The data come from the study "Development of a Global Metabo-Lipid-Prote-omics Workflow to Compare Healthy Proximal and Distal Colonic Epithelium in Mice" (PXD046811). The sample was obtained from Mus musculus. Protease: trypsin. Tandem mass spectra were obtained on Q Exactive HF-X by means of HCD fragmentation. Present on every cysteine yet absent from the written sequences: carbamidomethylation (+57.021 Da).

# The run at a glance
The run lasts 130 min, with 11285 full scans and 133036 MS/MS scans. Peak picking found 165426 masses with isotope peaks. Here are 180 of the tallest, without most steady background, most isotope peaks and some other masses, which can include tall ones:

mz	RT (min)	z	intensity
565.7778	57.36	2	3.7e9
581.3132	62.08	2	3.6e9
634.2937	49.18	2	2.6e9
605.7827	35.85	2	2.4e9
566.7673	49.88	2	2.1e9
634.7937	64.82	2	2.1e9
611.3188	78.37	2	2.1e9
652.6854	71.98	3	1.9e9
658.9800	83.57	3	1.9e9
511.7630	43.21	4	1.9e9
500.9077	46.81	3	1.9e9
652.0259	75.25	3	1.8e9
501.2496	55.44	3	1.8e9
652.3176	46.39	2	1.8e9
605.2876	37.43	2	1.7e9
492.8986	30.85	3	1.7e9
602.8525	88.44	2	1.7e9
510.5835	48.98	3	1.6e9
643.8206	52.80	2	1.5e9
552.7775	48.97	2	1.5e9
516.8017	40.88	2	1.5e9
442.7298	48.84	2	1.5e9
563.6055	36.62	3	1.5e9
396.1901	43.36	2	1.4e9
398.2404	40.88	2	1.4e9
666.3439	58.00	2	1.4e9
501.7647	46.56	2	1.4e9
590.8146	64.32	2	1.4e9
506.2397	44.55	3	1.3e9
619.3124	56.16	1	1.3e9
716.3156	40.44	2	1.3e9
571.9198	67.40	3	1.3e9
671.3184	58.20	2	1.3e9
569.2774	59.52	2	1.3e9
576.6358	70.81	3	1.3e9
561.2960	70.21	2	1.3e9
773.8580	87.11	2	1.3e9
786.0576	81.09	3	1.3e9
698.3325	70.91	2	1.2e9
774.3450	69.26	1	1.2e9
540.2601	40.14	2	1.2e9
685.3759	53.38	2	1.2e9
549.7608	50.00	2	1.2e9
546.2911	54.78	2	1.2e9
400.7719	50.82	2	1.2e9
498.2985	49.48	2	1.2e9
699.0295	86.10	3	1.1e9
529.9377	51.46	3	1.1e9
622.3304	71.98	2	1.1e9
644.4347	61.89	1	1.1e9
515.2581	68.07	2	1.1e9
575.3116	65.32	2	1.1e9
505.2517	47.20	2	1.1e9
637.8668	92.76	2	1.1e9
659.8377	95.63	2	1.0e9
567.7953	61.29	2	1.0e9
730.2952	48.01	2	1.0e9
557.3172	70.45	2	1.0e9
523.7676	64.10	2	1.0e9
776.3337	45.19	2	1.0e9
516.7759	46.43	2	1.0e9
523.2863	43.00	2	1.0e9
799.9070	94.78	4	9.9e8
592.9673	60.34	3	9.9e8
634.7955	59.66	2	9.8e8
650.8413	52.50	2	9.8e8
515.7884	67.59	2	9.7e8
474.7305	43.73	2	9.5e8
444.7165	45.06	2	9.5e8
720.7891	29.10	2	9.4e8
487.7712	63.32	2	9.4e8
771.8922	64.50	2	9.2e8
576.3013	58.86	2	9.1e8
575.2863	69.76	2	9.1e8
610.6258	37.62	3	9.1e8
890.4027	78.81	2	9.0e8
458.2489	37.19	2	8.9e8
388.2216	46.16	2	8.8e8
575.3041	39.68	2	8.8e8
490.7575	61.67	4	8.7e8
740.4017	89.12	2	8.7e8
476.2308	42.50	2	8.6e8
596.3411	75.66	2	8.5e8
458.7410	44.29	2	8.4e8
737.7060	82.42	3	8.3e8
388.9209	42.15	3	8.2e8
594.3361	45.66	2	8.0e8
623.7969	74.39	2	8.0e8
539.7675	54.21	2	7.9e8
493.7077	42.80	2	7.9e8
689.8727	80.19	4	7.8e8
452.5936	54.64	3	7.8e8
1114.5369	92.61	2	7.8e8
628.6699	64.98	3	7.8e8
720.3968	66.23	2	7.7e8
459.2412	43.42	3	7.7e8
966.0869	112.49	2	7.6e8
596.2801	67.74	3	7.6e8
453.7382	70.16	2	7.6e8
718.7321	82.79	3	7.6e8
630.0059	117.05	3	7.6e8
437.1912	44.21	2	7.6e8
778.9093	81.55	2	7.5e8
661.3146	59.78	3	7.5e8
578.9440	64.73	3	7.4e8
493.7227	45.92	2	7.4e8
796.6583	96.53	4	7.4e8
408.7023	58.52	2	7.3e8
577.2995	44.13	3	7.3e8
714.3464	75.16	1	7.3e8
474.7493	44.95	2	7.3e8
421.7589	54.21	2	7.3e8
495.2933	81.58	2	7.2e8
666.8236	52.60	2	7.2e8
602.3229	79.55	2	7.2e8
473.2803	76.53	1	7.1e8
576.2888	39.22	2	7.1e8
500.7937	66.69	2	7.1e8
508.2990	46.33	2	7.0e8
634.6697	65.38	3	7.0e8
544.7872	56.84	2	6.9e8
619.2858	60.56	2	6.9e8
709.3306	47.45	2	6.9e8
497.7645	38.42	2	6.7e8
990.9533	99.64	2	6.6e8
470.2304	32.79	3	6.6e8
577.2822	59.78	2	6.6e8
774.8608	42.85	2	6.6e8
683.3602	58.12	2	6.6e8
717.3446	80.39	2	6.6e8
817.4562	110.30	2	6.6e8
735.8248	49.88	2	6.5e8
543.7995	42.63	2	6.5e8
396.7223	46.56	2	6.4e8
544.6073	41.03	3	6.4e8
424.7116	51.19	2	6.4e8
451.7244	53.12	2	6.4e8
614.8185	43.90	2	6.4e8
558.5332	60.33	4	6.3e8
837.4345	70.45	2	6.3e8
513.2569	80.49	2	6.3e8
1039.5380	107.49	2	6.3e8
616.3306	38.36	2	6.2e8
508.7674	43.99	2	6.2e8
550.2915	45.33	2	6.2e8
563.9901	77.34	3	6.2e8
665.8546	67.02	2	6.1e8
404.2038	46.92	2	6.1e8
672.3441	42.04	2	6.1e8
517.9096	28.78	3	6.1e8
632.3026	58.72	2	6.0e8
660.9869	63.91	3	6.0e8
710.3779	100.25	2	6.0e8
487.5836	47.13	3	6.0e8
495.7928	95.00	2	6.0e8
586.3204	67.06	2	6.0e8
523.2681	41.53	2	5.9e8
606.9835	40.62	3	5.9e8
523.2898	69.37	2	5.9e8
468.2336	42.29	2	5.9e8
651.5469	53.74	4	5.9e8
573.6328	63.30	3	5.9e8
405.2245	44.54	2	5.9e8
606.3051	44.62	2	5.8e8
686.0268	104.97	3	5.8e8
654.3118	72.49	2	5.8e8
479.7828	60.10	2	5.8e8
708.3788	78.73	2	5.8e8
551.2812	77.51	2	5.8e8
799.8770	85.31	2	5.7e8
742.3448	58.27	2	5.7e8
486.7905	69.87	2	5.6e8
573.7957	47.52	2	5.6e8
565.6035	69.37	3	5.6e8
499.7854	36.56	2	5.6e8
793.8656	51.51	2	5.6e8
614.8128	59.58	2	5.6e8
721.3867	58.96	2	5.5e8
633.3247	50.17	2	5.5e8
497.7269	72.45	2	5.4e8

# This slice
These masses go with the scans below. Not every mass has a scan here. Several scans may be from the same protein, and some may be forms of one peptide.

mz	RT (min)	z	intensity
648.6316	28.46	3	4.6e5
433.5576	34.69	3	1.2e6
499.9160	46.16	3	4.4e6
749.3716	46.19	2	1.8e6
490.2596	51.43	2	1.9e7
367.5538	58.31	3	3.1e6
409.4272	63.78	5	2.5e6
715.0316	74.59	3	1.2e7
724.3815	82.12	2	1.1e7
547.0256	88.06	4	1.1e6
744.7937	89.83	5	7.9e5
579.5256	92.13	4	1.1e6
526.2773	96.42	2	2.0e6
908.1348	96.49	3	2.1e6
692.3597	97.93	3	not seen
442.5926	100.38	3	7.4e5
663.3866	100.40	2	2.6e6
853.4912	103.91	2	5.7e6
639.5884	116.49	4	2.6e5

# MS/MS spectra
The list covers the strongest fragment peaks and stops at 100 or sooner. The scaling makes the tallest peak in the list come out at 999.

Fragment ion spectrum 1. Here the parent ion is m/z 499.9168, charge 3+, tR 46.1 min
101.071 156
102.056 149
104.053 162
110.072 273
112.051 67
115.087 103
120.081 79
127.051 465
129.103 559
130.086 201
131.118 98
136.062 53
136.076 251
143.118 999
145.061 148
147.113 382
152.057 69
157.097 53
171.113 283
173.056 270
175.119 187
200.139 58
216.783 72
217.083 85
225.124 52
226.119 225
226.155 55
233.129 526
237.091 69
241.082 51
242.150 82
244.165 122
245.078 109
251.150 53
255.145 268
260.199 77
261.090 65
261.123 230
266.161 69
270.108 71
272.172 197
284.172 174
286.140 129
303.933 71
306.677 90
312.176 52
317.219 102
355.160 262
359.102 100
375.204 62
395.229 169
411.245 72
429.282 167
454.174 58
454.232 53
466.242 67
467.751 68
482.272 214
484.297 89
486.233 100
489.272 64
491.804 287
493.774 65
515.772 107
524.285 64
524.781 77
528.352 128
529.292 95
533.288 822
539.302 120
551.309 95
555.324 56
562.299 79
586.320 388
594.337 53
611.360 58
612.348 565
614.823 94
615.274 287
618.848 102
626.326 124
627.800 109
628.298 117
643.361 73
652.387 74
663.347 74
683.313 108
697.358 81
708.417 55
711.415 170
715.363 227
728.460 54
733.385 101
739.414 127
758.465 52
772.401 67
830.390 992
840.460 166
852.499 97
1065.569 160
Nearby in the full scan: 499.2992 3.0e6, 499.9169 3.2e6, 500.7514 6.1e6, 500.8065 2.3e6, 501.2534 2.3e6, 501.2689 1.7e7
Call: GDPYPQEVGATVHK (99%)
From: Ferrochelatase, mitochondrial (Fech, P22315)
Fragment annotation: 147.113 = y1, 284.172 = y2, 555.324 = y5, 612.348 = y6, 306.677 = y6(2+), 711.415 = y7, 840.460 = y8, 1065.569 = y10, 533.288 = y10(2+), 614.823 = y11(2+), 663.347 = y12(2+), 173.056 = b2, 270.108 = b3, 129.103 = y1-18, 130.086 = y1-17, 266.161 = y2-18, 594.337 = y6-18, 524.285 = y10-18(2+), 145.061 = a2, 286.140 = int(EVG), 355.160 = int(PQE), 454.232 = int(PQEV), 486.233 = int(PYPQ), 615.274 = int(PYPQE), 101.071 = immonium Q, 102.056 = immonium E, 110.072 = immonium H, 136.076 = immonium Y

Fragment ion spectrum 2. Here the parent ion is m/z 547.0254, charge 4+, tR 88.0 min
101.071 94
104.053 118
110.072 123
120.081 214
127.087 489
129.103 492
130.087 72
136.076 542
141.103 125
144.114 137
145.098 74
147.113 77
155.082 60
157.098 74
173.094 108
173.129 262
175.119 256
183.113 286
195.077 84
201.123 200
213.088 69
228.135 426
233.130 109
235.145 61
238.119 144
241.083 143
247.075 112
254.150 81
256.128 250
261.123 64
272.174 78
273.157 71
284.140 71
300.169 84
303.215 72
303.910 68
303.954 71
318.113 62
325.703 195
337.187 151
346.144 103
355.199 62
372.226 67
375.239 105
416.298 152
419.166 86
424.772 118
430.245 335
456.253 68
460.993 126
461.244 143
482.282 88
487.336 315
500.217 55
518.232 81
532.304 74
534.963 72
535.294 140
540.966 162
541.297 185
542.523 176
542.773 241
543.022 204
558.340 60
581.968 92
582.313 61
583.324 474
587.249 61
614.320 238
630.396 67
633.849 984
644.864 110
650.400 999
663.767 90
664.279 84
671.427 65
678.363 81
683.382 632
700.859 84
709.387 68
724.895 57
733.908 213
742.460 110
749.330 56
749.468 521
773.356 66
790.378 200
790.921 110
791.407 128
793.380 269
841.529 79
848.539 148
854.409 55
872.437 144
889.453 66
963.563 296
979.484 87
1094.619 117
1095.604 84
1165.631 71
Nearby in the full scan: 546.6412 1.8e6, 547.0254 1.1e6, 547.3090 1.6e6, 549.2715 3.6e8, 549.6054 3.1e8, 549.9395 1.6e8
Call: QESPYYEHFYVALKPWK (99%)
From: Protein O-glucosyltransferase 3 (Poglut3, G5E897)
Fragment annotation: 147.113 = y1, 430.245 = y3, 558.340 = y4, 671.427 = y5, 742.460 = y6, 841.529 = y7, 644.864 = y10(2+), 709.387 = y11(2+), 790.921 = y12(2+), 581.968 = y13(3+), 614.320 = y14(3+), 460.993 = y14(4+), 129.103 = y1-18, 130.087 = y1-17, 241.083 = b2-17, 587.249 = b5-18, 101.071 = a1, 542.523 = precursor-18(4+), 542.773 = precursor-17(4+), 110.072 = immonium H, 120.081 = immonium F, 136.076 = immonium Y, 461.244 = y14(4+) M+1, 543.022 = precursor-17(4+) M+1

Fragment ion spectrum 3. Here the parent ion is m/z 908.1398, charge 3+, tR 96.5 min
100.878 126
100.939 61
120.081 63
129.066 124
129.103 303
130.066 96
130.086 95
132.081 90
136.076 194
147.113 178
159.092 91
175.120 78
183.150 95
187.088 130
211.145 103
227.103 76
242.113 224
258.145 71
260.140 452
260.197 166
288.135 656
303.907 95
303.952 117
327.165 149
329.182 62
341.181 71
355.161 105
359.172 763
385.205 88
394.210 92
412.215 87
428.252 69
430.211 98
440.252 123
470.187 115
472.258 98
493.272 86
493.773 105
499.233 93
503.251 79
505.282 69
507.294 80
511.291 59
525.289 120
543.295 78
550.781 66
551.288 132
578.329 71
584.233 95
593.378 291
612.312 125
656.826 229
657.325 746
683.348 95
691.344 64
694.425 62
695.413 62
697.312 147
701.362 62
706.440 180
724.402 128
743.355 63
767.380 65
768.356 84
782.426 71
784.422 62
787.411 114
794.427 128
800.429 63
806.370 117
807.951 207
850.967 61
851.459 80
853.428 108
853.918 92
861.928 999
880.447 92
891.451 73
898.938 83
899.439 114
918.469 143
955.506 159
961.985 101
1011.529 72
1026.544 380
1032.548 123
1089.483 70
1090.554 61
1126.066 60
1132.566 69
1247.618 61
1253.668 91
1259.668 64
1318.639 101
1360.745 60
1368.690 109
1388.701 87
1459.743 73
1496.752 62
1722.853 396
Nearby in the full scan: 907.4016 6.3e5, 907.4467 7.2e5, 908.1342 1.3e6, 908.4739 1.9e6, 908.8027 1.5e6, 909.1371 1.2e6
Call: TWALASAVSIPEQDNIACTTPHVLK (99%)
From: Immunoglobulin superfamily containing leucine-rich repeat protein (Islr, Q6GU68)
Fragment annotation: 147.113 = y1, 260.197 = y2, 593.378 = y5, 694.425 = y6, 955.506 = y8, 1026.544 = y9, 1253.668 = y11, 1368.690 = y12, 1496.752 = y13, 1722.853 = y15, 861.928 = y15(2+), 918.469 = y16(2+), 961.985 = y17(2+), 1011.529 = y18(2+), 1090.554 = y20(2+), 1126.066 = y21(2+), 288.135 = b2, 359.172 = b3, 472.258 = b4, 543.295 = b5, 701.362 = b7, 800.429 = b8, 129.103 = y1-18, 130.086 = y1-17, 612.312 = b6-18, 683.348 = b7-18, 782.426 = b8-18, 260.140 = a2, 183.150 = int(IP-28), 211.145 = int(IP), 227.103 = int(PE), 258.145 = int(SAV), 329.182 = int(ASAV), 355.161 = int(PEQ), 470.187 = int(PEQD), 584.233 = int(PEQDN), 697.312 = int(PEQDNI), 159.092 = immonium W

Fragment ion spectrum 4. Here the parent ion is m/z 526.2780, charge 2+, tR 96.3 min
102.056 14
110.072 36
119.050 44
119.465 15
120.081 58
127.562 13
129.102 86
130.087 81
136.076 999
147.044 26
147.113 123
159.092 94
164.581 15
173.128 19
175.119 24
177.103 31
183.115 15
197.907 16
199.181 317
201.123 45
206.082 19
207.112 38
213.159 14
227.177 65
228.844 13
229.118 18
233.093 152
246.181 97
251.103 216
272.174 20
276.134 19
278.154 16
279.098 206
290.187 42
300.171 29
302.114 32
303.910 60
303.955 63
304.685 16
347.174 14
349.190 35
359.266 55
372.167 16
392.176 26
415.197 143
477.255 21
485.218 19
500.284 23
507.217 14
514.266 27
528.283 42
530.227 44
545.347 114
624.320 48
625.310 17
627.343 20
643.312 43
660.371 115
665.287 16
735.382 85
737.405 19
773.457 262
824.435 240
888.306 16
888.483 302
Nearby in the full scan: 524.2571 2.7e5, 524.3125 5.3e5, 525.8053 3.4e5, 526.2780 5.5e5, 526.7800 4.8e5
Call: YDLDWLVK (99%)
From: Trimethyllysine dioxygenase, mitochondrial (Tmlhe, Q91ZE0)
Fragment annotation: 147.113 = y1, 246.181 = y2, 359.266 = y3, 545.347 = y4, 660.371 = y5, 773.457 = y6, 888.483 = y7, 279.098 = b2, 129.102 = y1-18, 130.087 = y1-17, 251.103 = a2, 201.123 = int(DL-28), 213.159 = int(LV), 229.118 = int(DL), 272.174 = int(WL-28), 300.171 = int(WL), 302.114 = int(DW), 415.197 = int(LDW), 514.266 = int(DWLV), 528.283 = int(LDWL), 530.227 = int(DLDW), 136.076 = immonium Y, 159.092 = immonium W
Probably mixed in: LISLFQAMK (2+, m/z 525.81): 227.177 = b2, 278.154 = y2, 349.190 = y3, 624.320 = y5, 737.405 = y6, 824.435 = y7

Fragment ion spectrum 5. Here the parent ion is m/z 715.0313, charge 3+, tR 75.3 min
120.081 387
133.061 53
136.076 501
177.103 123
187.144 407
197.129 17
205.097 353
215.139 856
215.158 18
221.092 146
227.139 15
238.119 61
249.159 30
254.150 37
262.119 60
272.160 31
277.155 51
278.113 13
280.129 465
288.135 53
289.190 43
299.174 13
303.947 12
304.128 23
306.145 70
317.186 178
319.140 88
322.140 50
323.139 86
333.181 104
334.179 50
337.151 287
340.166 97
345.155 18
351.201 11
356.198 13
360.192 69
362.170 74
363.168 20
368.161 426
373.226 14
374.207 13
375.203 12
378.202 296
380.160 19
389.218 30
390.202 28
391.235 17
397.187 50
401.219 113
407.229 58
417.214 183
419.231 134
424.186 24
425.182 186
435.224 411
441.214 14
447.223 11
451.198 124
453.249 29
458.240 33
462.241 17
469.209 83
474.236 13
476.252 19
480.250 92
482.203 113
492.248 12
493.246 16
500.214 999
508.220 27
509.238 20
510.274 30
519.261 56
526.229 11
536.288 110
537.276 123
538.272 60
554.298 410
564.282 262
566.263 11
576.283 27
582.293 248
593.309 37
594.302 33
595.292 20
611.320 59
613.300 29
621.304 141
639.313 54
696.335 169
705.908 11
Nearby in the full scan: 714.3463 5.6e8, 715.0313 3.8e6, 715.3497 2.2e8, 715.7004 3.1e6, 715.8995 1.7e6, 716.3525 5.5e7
Call: not identified

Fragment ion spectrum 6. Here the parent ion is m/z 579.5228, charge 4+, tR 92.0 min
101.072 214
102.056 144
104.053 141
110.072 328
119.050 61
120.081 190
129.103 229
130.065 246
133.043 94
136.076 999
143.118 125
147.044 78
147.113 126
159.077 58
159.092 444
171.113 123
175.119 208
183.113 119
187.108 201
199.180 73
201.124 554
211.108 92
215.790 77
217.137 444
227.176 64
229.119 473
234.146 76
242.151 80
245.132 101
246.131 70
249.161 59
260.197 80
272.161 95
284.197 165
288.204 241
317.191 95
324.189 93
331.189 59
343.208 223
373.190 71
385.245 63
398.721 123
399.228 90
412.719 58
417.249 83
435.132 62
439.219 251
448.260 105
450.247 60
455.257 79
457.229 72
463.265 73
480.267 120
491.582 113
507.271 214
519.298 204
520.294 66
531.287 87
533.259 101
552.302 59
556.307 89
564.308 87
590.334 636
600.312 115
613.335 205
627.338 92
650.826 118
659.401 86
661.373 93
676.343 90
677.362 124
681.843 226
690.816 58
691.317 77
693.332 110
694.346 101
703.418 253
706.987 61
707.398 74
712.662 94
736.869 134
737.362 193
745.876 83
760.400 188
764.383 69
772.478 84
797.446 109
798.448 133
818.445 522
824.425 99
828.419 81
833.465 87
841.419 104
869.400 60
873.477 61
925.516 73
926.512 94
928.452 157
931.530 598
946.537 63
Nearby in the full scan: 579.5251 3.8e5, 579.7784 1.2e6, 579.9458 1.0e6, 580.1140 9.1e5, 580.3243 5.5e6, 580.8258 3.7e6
Call: KFPNQEDFKDMIEDAGFQR (90%)
From: 2-methoxy-6-polyprenyl-1,4-benzoquinol methylase, mitochondrial (Coq5, Q9CXI0)
Fragment annotation: 175.119 = y1, 450.247 = y3, 507.271 = y4, 693.332 = y6, 690.816 = b11(2+), 869.400 = b14(2+), 101.072 = immonium Q, 102.056 = immonium E, 104.053 = immonium M, 120.081 = immonium F, 691.317 = b11(2+) M+1
Probably mixed in: EVLDIAAGMIK (2+, m/z 580.32): 147.113 = y1, 229.119 = b2, 260.197 = y2, 448.260 = y4, 457.229 = b4, 519.298 = y5, 590.334 = y6, 703.418 = y7, 818.445 = y8, 931.530 = y9

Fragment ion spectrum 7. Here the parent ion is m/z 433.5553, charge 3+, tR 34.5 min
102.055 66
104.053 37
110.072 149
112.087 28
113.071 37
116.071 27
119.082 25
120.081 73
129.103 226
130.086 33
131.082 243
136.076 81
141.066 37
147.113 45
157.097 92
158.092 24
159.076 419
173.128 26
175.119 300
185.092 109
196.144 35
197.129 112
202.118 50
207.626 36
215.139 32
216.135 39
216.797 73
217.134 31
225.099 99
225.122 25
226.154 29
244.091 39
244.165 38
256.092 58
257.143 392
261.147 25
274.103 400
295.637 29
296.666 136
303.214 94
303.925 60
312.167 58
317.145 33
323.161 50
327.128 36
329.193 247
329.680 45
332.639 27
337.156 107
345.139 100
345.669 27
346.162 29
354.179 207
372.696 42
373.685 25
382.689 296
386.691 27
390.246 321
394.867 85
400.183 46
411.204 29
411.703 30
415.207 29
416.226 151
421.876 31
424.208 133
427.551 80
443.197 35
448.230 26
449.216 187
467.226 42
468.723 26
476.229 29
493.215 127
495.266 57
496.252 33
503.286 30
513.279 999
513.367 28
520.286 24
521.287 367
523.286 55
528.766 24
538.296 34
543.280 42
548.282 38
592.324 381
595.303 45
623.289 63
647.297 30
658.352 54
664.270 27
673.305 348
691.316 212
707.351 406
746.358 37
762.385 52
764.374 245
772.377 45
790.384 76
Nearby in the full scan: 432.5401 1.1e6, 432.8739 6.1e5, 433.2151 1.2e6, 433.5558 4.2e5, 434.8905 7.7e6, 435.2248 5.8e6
Call: ELNHFPEEKR (90%)
From: Ferrochelatase, mitochondrial (Fech, P22315)
Fragment annotation: 175.119 = y1, 303.214 = y2, 658.352 = y5, 329.680 = y5(2+), 528.766 = y8(2+), 158.092 = y1-17, 207.626 = y3-18(2+), 225.122 = b2-18, 476.229 = b4-18, 623.289 = b5-18, 102.055 = a1, 215.139 = a2, 427.551 = precursor-18(3+), 110.072 = immonium H, 112.087 = immonium R-17, 120.081 = immonium F

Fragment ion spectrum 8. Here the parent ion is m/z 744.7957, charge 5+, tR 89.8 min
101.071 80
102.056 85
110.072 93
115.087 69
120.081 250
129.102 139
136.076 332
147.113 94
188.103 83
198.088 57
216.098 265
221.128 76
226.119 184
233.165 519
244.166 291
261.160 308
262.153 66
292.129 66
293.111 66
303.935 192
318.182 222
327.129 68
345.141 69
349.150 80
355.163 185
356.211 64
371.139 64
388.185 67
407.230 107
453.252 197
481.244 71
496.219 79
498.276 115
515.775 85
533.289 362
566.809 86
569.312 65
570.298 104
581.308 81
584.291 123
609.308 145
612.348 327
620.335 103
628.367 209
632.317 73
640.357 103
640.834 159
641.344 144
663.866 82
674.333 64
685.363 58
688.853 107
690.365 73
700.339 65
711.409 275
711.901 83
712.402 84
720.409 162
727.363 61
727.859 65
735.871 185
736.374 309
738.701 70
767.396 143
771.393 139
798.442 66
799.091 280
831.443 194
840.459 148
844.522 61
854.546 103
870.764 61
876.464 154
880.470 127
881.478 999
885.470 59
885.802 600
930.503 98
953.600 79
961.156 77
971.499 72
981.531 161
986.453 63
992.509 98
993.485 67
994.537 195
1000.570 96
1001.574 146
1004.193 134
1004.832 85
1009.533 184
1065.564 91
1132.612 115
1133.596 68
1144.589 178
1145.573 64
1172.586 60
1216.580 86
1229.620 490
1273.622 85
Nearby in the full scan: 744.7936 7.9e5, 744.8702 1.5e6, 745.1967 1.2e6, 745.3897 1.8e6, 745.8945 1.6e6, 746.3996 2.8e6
Against scan 1, the neutral mass is about 2222.21 Da heavier. Recurring here: scan 1's y1, y6, y7, y8, y10 and y10(2+).
Call: RSEVVILFSAHSLPMSVVNRGDPYPQEVGATVHK (90%)
From: Ferrochelatase, mitochondrial (Fech, P22315)
Fragment annotation: 147.113 = y1, 612.348 = y6, 711.409 = y7, 356.211 = y7(2+), 840.459 = y8, 1065.564 = y10, 533.289 = y10(2+), 663.866 = b12(2+), 720.409 = b13(2+), 799.091 = b22(3+), 831.443 = b23(3+), 885.802 = b24(3+), 129.102 = y1-18, 711.901 = b13-17(2+), 355.163 = int(PQE), 101.071 = immonium Q, 102.056 = immonium E, 110.072 = immonium H, 120.081 = immonium F, 136.076 = immonium Y, 712.402 = b13-17(2+) M+1
Probably mixed in: LFGYQPTIYYPK (2+, m/z 745.39): 244.166 = y2, 261.160 = b2, 318.182 = b3, 407.230 = y3, 481.244 = b4, 609.308 = b5, 881.478 = y7, 1009.533 = y8, 1229.620 = y10

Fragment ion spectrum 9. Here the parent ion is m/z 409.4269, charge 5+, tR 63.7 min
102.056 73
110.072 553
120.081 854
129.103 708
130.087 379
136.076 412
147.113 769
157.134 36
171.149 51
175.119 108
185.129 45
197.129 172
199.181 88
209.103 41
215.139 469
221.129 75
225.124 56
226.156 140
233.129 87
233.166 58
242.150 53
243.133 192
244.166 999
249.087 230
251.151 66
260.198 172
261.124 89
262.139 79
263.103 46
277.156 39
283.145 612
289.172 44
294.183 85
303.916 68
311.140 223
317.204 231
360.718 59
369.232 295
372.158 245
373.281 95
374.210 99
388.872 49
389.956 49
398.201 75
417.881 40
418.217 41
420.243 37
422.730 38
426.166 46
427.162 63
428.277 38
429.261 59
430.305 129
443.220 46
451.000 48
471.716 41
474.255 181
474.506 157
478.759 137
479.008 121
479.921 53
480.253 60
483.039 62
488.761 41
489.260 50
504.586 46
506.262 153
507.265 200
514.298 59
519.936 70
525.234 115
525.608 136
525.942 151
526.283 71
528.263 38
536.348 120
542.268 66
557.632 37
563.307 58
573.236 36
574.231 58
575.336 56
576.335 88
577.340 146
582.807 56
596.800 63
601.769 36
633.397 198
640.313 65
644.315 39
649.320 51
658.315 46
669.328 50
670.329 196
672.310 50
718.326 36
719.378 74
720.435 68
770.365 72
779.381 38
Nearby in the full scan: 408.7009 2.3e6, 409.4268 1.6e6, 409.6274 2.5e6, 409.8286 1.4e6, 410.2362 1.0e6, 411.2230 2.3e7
Call: IEILHGSEHVAHSPYILK (99%)
From: Protein O-glucosyltransferase 3 (Poglut3, G5E897)
Fragment annotation: 147.113 = y1, 260.198 = y2, 373.281 = y3, 536.348 = y4, 633.397 = y5, 317.204 = y5(2+), 720.435 = y6, 360.718 = y6(2+), 514.298 = y9(2+), 719.378 = y13(2+), 479.921 = y13(3+), 525.608 = y14(3+), 563.307 = y15(3+), 243.133 = b2, 129.103 = y1-18, 130.087 = y1-17, 420.243 = y7-18(2+), 225.124 = b2-18, 215.139 = a2, 374.210 = int(PYI), 102.056 = immonium E, 110.072 = immonium H, 136.076 = immonium Y, 480.253 = y13(3+) M+1, 525.942 = y14(3+) M+1

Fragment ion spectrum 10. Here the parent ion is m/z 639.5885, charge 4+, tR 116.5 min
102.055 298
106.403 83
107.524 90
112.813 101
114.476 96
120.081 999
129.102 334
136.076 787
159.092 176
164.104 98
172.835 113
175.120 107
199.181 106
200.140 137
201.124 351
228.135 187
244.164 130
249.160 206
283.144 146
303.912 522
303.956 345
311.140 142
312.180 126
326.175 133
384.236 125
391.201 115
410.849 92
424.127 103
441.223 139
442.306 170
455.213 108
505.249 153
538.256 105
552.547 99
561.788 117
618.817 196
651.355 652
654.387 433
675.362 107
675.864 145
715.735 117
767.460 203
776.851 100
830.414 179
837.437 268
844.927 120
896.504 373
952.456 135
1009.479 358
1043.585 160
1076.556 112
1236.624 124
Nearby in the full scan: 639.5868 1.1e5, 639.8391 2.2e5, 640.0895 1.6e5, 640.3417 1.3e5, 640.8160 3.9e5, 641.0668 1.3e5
Call: KVTLPDLEFYINLGDWPLEHR (99%)
From: Protein O-glucosyltransferase 3 (Poglut3, G5E897)
Fragment annotation: 175.120 = y1, 312.180 = y2, 441.223 = y3, 651.355 = y5, 837.437 = y6, 952.456 = y7, 1009.479 = y8, 505.249 = y8(2+), 561.788 = y9(2+), 1236.624 = y10, 618.817 = y10(2+), 675.362 = y11(2+), 830.414 = y13(2+), 442.306 = b4, 654.387 = b6, 767.460 = b7, 384.236 = b7(2+), 896.504 = b8, 1043.585 = b9, 200.140 = int(IN-28), 201.124 = int(VT), 228.135 = int(IN), 283.144 = int(FY-28), 311.140 = int(FY), 326.175 = int(LPD), 391.201 = int(YIN), 455.213 = int(PDLE), 102.055 = immonium E, 120.081 = immonium F, 136.076 = immonium Y, 159.092 = immonium W, 675.864 = y11(2+) M+1

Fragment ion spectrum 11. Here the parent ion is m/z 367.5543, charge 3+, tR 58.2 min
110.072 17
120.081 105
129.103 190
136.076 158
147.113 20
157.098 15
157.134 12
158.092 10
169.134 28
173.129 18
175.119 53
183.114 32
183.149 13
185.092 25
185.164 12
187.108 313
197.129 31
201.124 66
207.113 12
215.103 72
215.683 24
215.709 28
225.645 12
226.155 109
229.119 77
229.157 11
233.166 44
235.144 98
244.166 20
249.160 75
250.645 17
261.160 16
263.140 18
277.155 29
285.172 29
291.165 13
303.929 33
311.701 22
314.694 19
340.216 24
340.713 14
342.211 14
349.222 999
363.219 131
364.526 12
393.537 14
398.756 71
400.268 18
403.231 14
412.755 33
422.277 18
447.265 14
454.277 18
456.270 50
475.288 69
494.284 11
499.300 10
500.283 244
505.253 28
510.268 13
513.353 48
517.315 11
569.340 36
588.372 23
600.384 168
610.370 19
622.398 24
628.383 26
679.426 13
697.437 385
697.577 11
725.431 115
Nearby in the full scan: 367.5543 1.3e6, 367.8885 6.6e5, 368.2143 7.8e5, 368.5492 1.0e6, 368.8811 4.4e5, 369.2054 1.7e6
Call: IYVPKPLDR (99%)
From: Protein O-glucosyltransferase 3 (Poglut3, G5E897)
Fragment annotation: 175.119 = y1, 403.231 = y3, 500.283 = y4, 250.645 = y4(2+), 628.383 = y5, 314.694 = y5(2+), 725.431 = y6, 363.219 = y6(2+), 412.755 = y7(2+), 494.284 = y8(2+), 277.155 = b2, 158.092 = y1-17, 610.370 = y5-18, 340.713 = b6-18(2+), 249.160 = a2, 422.277 = int(VPKP), 136.076 = immonium Y

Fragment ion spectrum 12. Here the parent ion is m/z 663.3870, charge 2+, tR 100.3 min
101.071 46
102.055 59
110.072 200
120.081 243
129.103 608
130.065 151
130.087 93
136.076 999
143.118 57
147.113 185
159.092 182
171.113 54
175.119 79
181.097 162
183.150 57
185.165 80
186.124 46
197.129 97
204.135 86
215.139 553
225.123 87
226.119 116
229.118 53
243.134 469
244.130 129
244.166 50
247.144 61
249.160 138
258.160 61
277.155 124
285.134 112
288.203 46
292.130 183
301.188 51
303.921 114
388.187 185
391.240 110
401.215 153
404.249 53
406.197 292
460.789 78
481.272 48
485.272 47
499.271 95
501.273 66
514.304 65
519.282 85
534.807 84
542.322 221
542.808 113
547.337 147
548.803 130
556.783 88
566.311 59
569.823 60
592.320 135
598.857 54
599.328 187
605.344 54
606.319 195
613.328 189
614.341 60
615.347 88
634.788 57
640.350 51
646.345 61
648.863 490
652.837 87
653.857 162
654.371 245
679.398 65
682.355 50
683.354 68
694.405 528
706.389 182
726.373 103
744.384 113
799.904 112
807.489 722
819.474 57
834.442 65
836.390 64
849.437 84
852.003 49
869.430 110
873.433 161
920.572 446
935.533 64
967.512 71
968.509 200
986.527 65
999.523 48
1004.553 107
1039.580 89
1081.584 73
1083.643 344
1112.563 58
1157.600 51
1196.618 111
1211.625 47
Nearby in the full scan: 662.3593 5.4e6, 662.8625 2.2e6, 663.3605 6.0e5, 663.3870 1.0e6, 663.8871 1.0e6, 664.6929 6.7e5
Call: ELYLLFRPFK (99%)
From: RNA-binding protein with multiple splicing (Rbpms, Q9WVB0) (or a close relative)
Fragment annotation: 147.113 = y1, 391.240 = y3, 547.337 = y4, 694.405 = y5, 807.489 = y6, 404.249 = y6(2+), 920.572 = y7, 460.789 = y7(2+), 1083.643 = y8, 542.322 = y8(2+), 598.857 = y9(2+), 243.134 = b2, 406.197 = b3, 519.282 = b4, 935.533 = b7, 129.103 = y1-18, 130.087 = y1-17, 277.155 = y2-17, 225.123 = b2-18, 388.187 = b3-18, 501.273 = b4-18, 102.055 = a1, 215.139 = a2, 654.371 = precursor-18(2+), 120.081 = immonium F, 136.076 = immonium Y
Probably mixed in: HQLVEVIGQLEETLPER (3+, m/z 664.03): 175.119 = y1, 401.215 = y3, 615.347 = y5, 706.389 = b6, 819.474 = b7, 873.433 = y7, 1004.553 = b9

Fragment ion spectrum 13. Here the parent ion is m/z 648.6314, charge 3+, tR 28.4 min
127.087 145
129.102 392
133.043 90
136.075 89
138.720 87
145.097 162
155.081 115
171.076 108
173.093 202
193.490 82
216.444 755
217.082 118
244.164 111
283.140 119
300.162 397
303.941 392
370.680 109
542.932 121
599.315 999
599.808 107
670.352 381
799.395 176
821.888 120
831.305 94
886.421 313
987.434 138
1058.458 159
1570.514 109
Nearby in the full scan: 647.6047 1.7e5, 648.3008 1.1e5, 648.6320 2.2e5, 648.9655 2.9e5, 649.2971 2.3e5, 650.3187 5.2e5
Call: VKGNPEDSCASEAPGNSPK (90%)
From: Cystin-1 (Cys1, Q8R4T1)
Fragment annotation: 244.164 = y2, 599.315 = y6, 300.162 = y6(2+), 670.352 = y7, 799.395 = y8, 886.421 = y9, 370.680 = b7(2+), 1058.458 = b10, 129.102 = y1-18, 127.087 = int(PG-28), 155.081 = int(PG), 217.082 = int(SE), 133.043 = immonium C(cam)

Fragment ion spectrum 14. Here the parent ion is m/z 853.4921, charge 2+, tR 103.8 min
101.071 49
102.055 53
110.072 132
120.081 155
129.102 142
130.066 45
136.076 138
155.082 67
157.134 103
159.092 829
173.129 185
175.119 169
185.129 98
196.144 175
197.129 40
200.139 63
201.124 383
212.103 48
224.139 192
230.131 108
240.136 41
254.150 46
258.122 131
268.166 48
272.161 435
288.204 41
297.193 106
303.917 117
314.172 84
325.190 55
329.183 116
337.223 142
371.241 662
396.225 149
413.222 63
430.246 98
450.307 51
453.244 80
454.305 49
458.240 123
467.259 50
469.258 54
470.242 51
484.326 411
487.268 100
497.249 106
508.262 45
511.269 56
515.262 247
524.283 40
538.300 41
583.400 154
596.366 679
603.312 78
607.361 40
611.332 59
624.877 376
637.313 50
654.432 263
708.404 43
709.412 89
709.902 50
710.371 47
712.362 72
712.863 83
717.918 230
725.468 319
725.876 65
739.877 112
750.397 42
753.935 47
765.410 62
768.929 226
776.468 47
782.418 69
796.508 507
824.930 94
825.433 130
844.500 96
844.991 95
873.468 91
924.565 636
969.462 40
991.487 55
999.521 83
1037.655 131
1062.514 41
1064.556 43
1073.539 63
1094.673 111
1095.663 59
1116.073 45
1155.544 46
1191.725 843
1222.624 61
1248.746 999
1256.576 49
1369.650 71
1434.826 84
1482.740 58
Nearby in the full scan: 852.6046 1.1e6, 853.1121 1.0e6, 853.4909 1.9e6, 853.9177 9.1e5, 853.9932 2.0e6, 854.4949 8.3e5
Call: SLAWGPGLQAAAVLPVR (99%)
From: Protein O-glucosyltransferase 3 (Poglut3, G5E897)
Fragment annotation: 175.119 = y1, 371.241 = y3, 484.326 = y4, 583.400 = y5, 654.432 = y6, 725.468 = y7, 796.508 = y8, 924.565 = y9, 1037.655 = y10, 1094.673 = y11, 1191.725 = y12, 596.366 = y12(2+), 1248.746 = y13, 624.877 = y13(2+), 1434.826 = y14, 717.918 = y14(2+), 201.124 = b2, 272.161 = b3, 458.240 = b4, 515.262 = b5, 782.418 = b8, 254.150 = b3-18, 497.249 = b5-18, 173.129 = a2, 430.246 = a4, 487.268 = a5, 155.082 = int(GP), 157.134 = int(LA-28), 185.129 = int(LA), 197.129 = int(PV), 212.103 = int(GPG), 230.131 = int(AW-28), 258.122 = int(AW), 268.166 = int(PGL), 325.190 = int(GPGL), 396.225 = int(PGLQ), 467.259 = int(PGLQA), 538.300 = int(PGLQAA), 101.071 = immonium Q, 159.092 = immonium W

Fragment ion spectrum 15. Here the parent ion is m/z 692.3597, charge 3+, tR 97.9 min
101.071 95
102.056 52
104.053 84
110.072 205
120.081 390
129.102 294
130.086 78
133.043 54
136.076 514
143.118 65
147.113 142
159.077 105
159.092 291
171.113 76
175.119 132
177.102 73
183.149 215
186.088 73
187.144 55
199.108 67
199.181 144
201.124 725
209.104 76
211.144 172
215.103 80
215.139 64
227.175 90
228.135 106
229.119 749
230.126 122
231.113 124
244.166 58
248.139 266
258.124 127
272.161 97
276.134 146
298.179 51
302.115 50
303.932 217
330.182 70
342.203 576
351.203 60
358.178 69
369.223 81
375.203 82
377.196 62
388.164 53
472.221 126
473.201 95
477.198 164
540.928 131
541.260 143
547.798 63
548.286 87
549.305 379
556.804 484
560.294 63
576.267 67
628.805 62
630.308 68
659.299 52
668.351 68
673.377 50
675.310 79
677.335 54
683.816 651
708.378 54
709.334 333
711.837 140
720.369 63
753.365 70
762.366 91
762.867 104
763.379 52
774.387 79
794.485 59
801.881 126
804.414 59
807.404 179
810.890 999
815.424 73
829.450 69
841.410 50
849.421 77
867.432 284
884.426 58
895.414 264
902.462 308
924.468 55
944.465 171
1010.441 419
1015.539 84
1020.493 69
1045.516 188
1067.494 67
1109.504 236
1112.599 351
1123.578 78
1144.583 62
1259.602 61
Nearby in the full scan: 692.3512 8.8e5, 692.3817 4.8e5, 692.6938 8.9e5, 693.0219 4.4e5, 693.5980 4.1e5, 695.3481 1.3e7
Call: DIILPTYDVTHSTLEAMR (90%)
From: Protein O-glucosyltransferase 3 (Poglut3, G5E897)
Fragment annotation: 175.119 = y1, 377.196 = y3, 720.369 = y6, 807.404 = y7, 944.465 = y8, 1045.516 = y9, 1144.583 = y10, 1259.602 = y11, 630.308 = y11(2+), 711.837 = y12(2+), 762.366 = y13(2+), 810.890 = y14(2+), 867.432 = y15(2+), 229.119 = b2, 342.203 = b3, 753.365 = y13-18(2+), 801.881 = y14-18(2+), 201.124 = a2, 477.198 = int(PTYD), 576.267 = int(PTYDV), 102.056 = immonium E, 104.053 = immonium M, 110.072 = immonium H, 136.076 = immonium Y, 762.867 = y13(2+) M+1

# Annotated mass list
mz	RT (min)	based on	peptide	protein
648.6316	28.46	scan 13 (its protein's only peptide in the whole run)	VKGNPEDSCASEAPGNSPK	Cys1 (rests on one peptide)
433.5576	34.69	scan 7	ELNHFPEEKR	Fech
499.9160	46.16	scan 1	GDPYPQEVGATVHK	Fech
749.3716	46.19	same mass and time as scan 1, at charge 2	GDPYPQEVGATVHK	Fech
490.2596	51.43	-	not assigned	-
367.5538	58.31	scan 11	IYVPKPLDR	Poglut3
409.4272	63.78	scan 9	IEILHGSEHVAHSPYILK	Poglut3
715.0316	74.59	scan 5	not assigned	-
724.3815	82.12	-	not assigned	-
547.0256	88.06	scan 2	QESPYYEHFYVALKPWK	Poglut3
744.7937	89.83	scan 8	RSEVVILFSAHSLPMSVVNRGDPYPQEVGATVHK	Fech
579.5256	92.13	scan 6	KFPNQEDFKDMIEDAGFQR	Coq5
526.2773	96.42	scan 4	YDLDWLVK	Tmlhe
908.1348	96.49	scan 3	TWALASAVSIPEQDNIACTTPHVLK	Islr
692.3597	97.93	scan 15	DIILPTYDVTHSTLEAMR	Poglut3
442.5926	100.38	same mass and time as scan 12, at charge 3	ELYLLFRPFK	Rbpms (or a close relative)
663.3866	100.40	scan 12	ELYLLFRPFK	Rbpms (or a close relative)
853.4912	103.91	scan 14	SLAWGPGLQAAAVLPVR	Poglut3
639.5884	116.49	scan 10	KVTLPDLEFYINLGDWPLEHR	Poglut3

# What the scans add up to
- Scans 1, 7 and 8: 3 peptides of Ferrochelatase, mitochondrial (Fech, P22315). These scans cover residues 243-285 of its 422 residues.
- Scans 2, 9, 10, 11, 14 and 15: 6 peptides of Protein O-glucosyltransferase 3 (Poglut3, G5E897). These scans cover residues 27-43, 82-90, 111-128, 224-244, 266-283 and 391-407 of its 503 residues.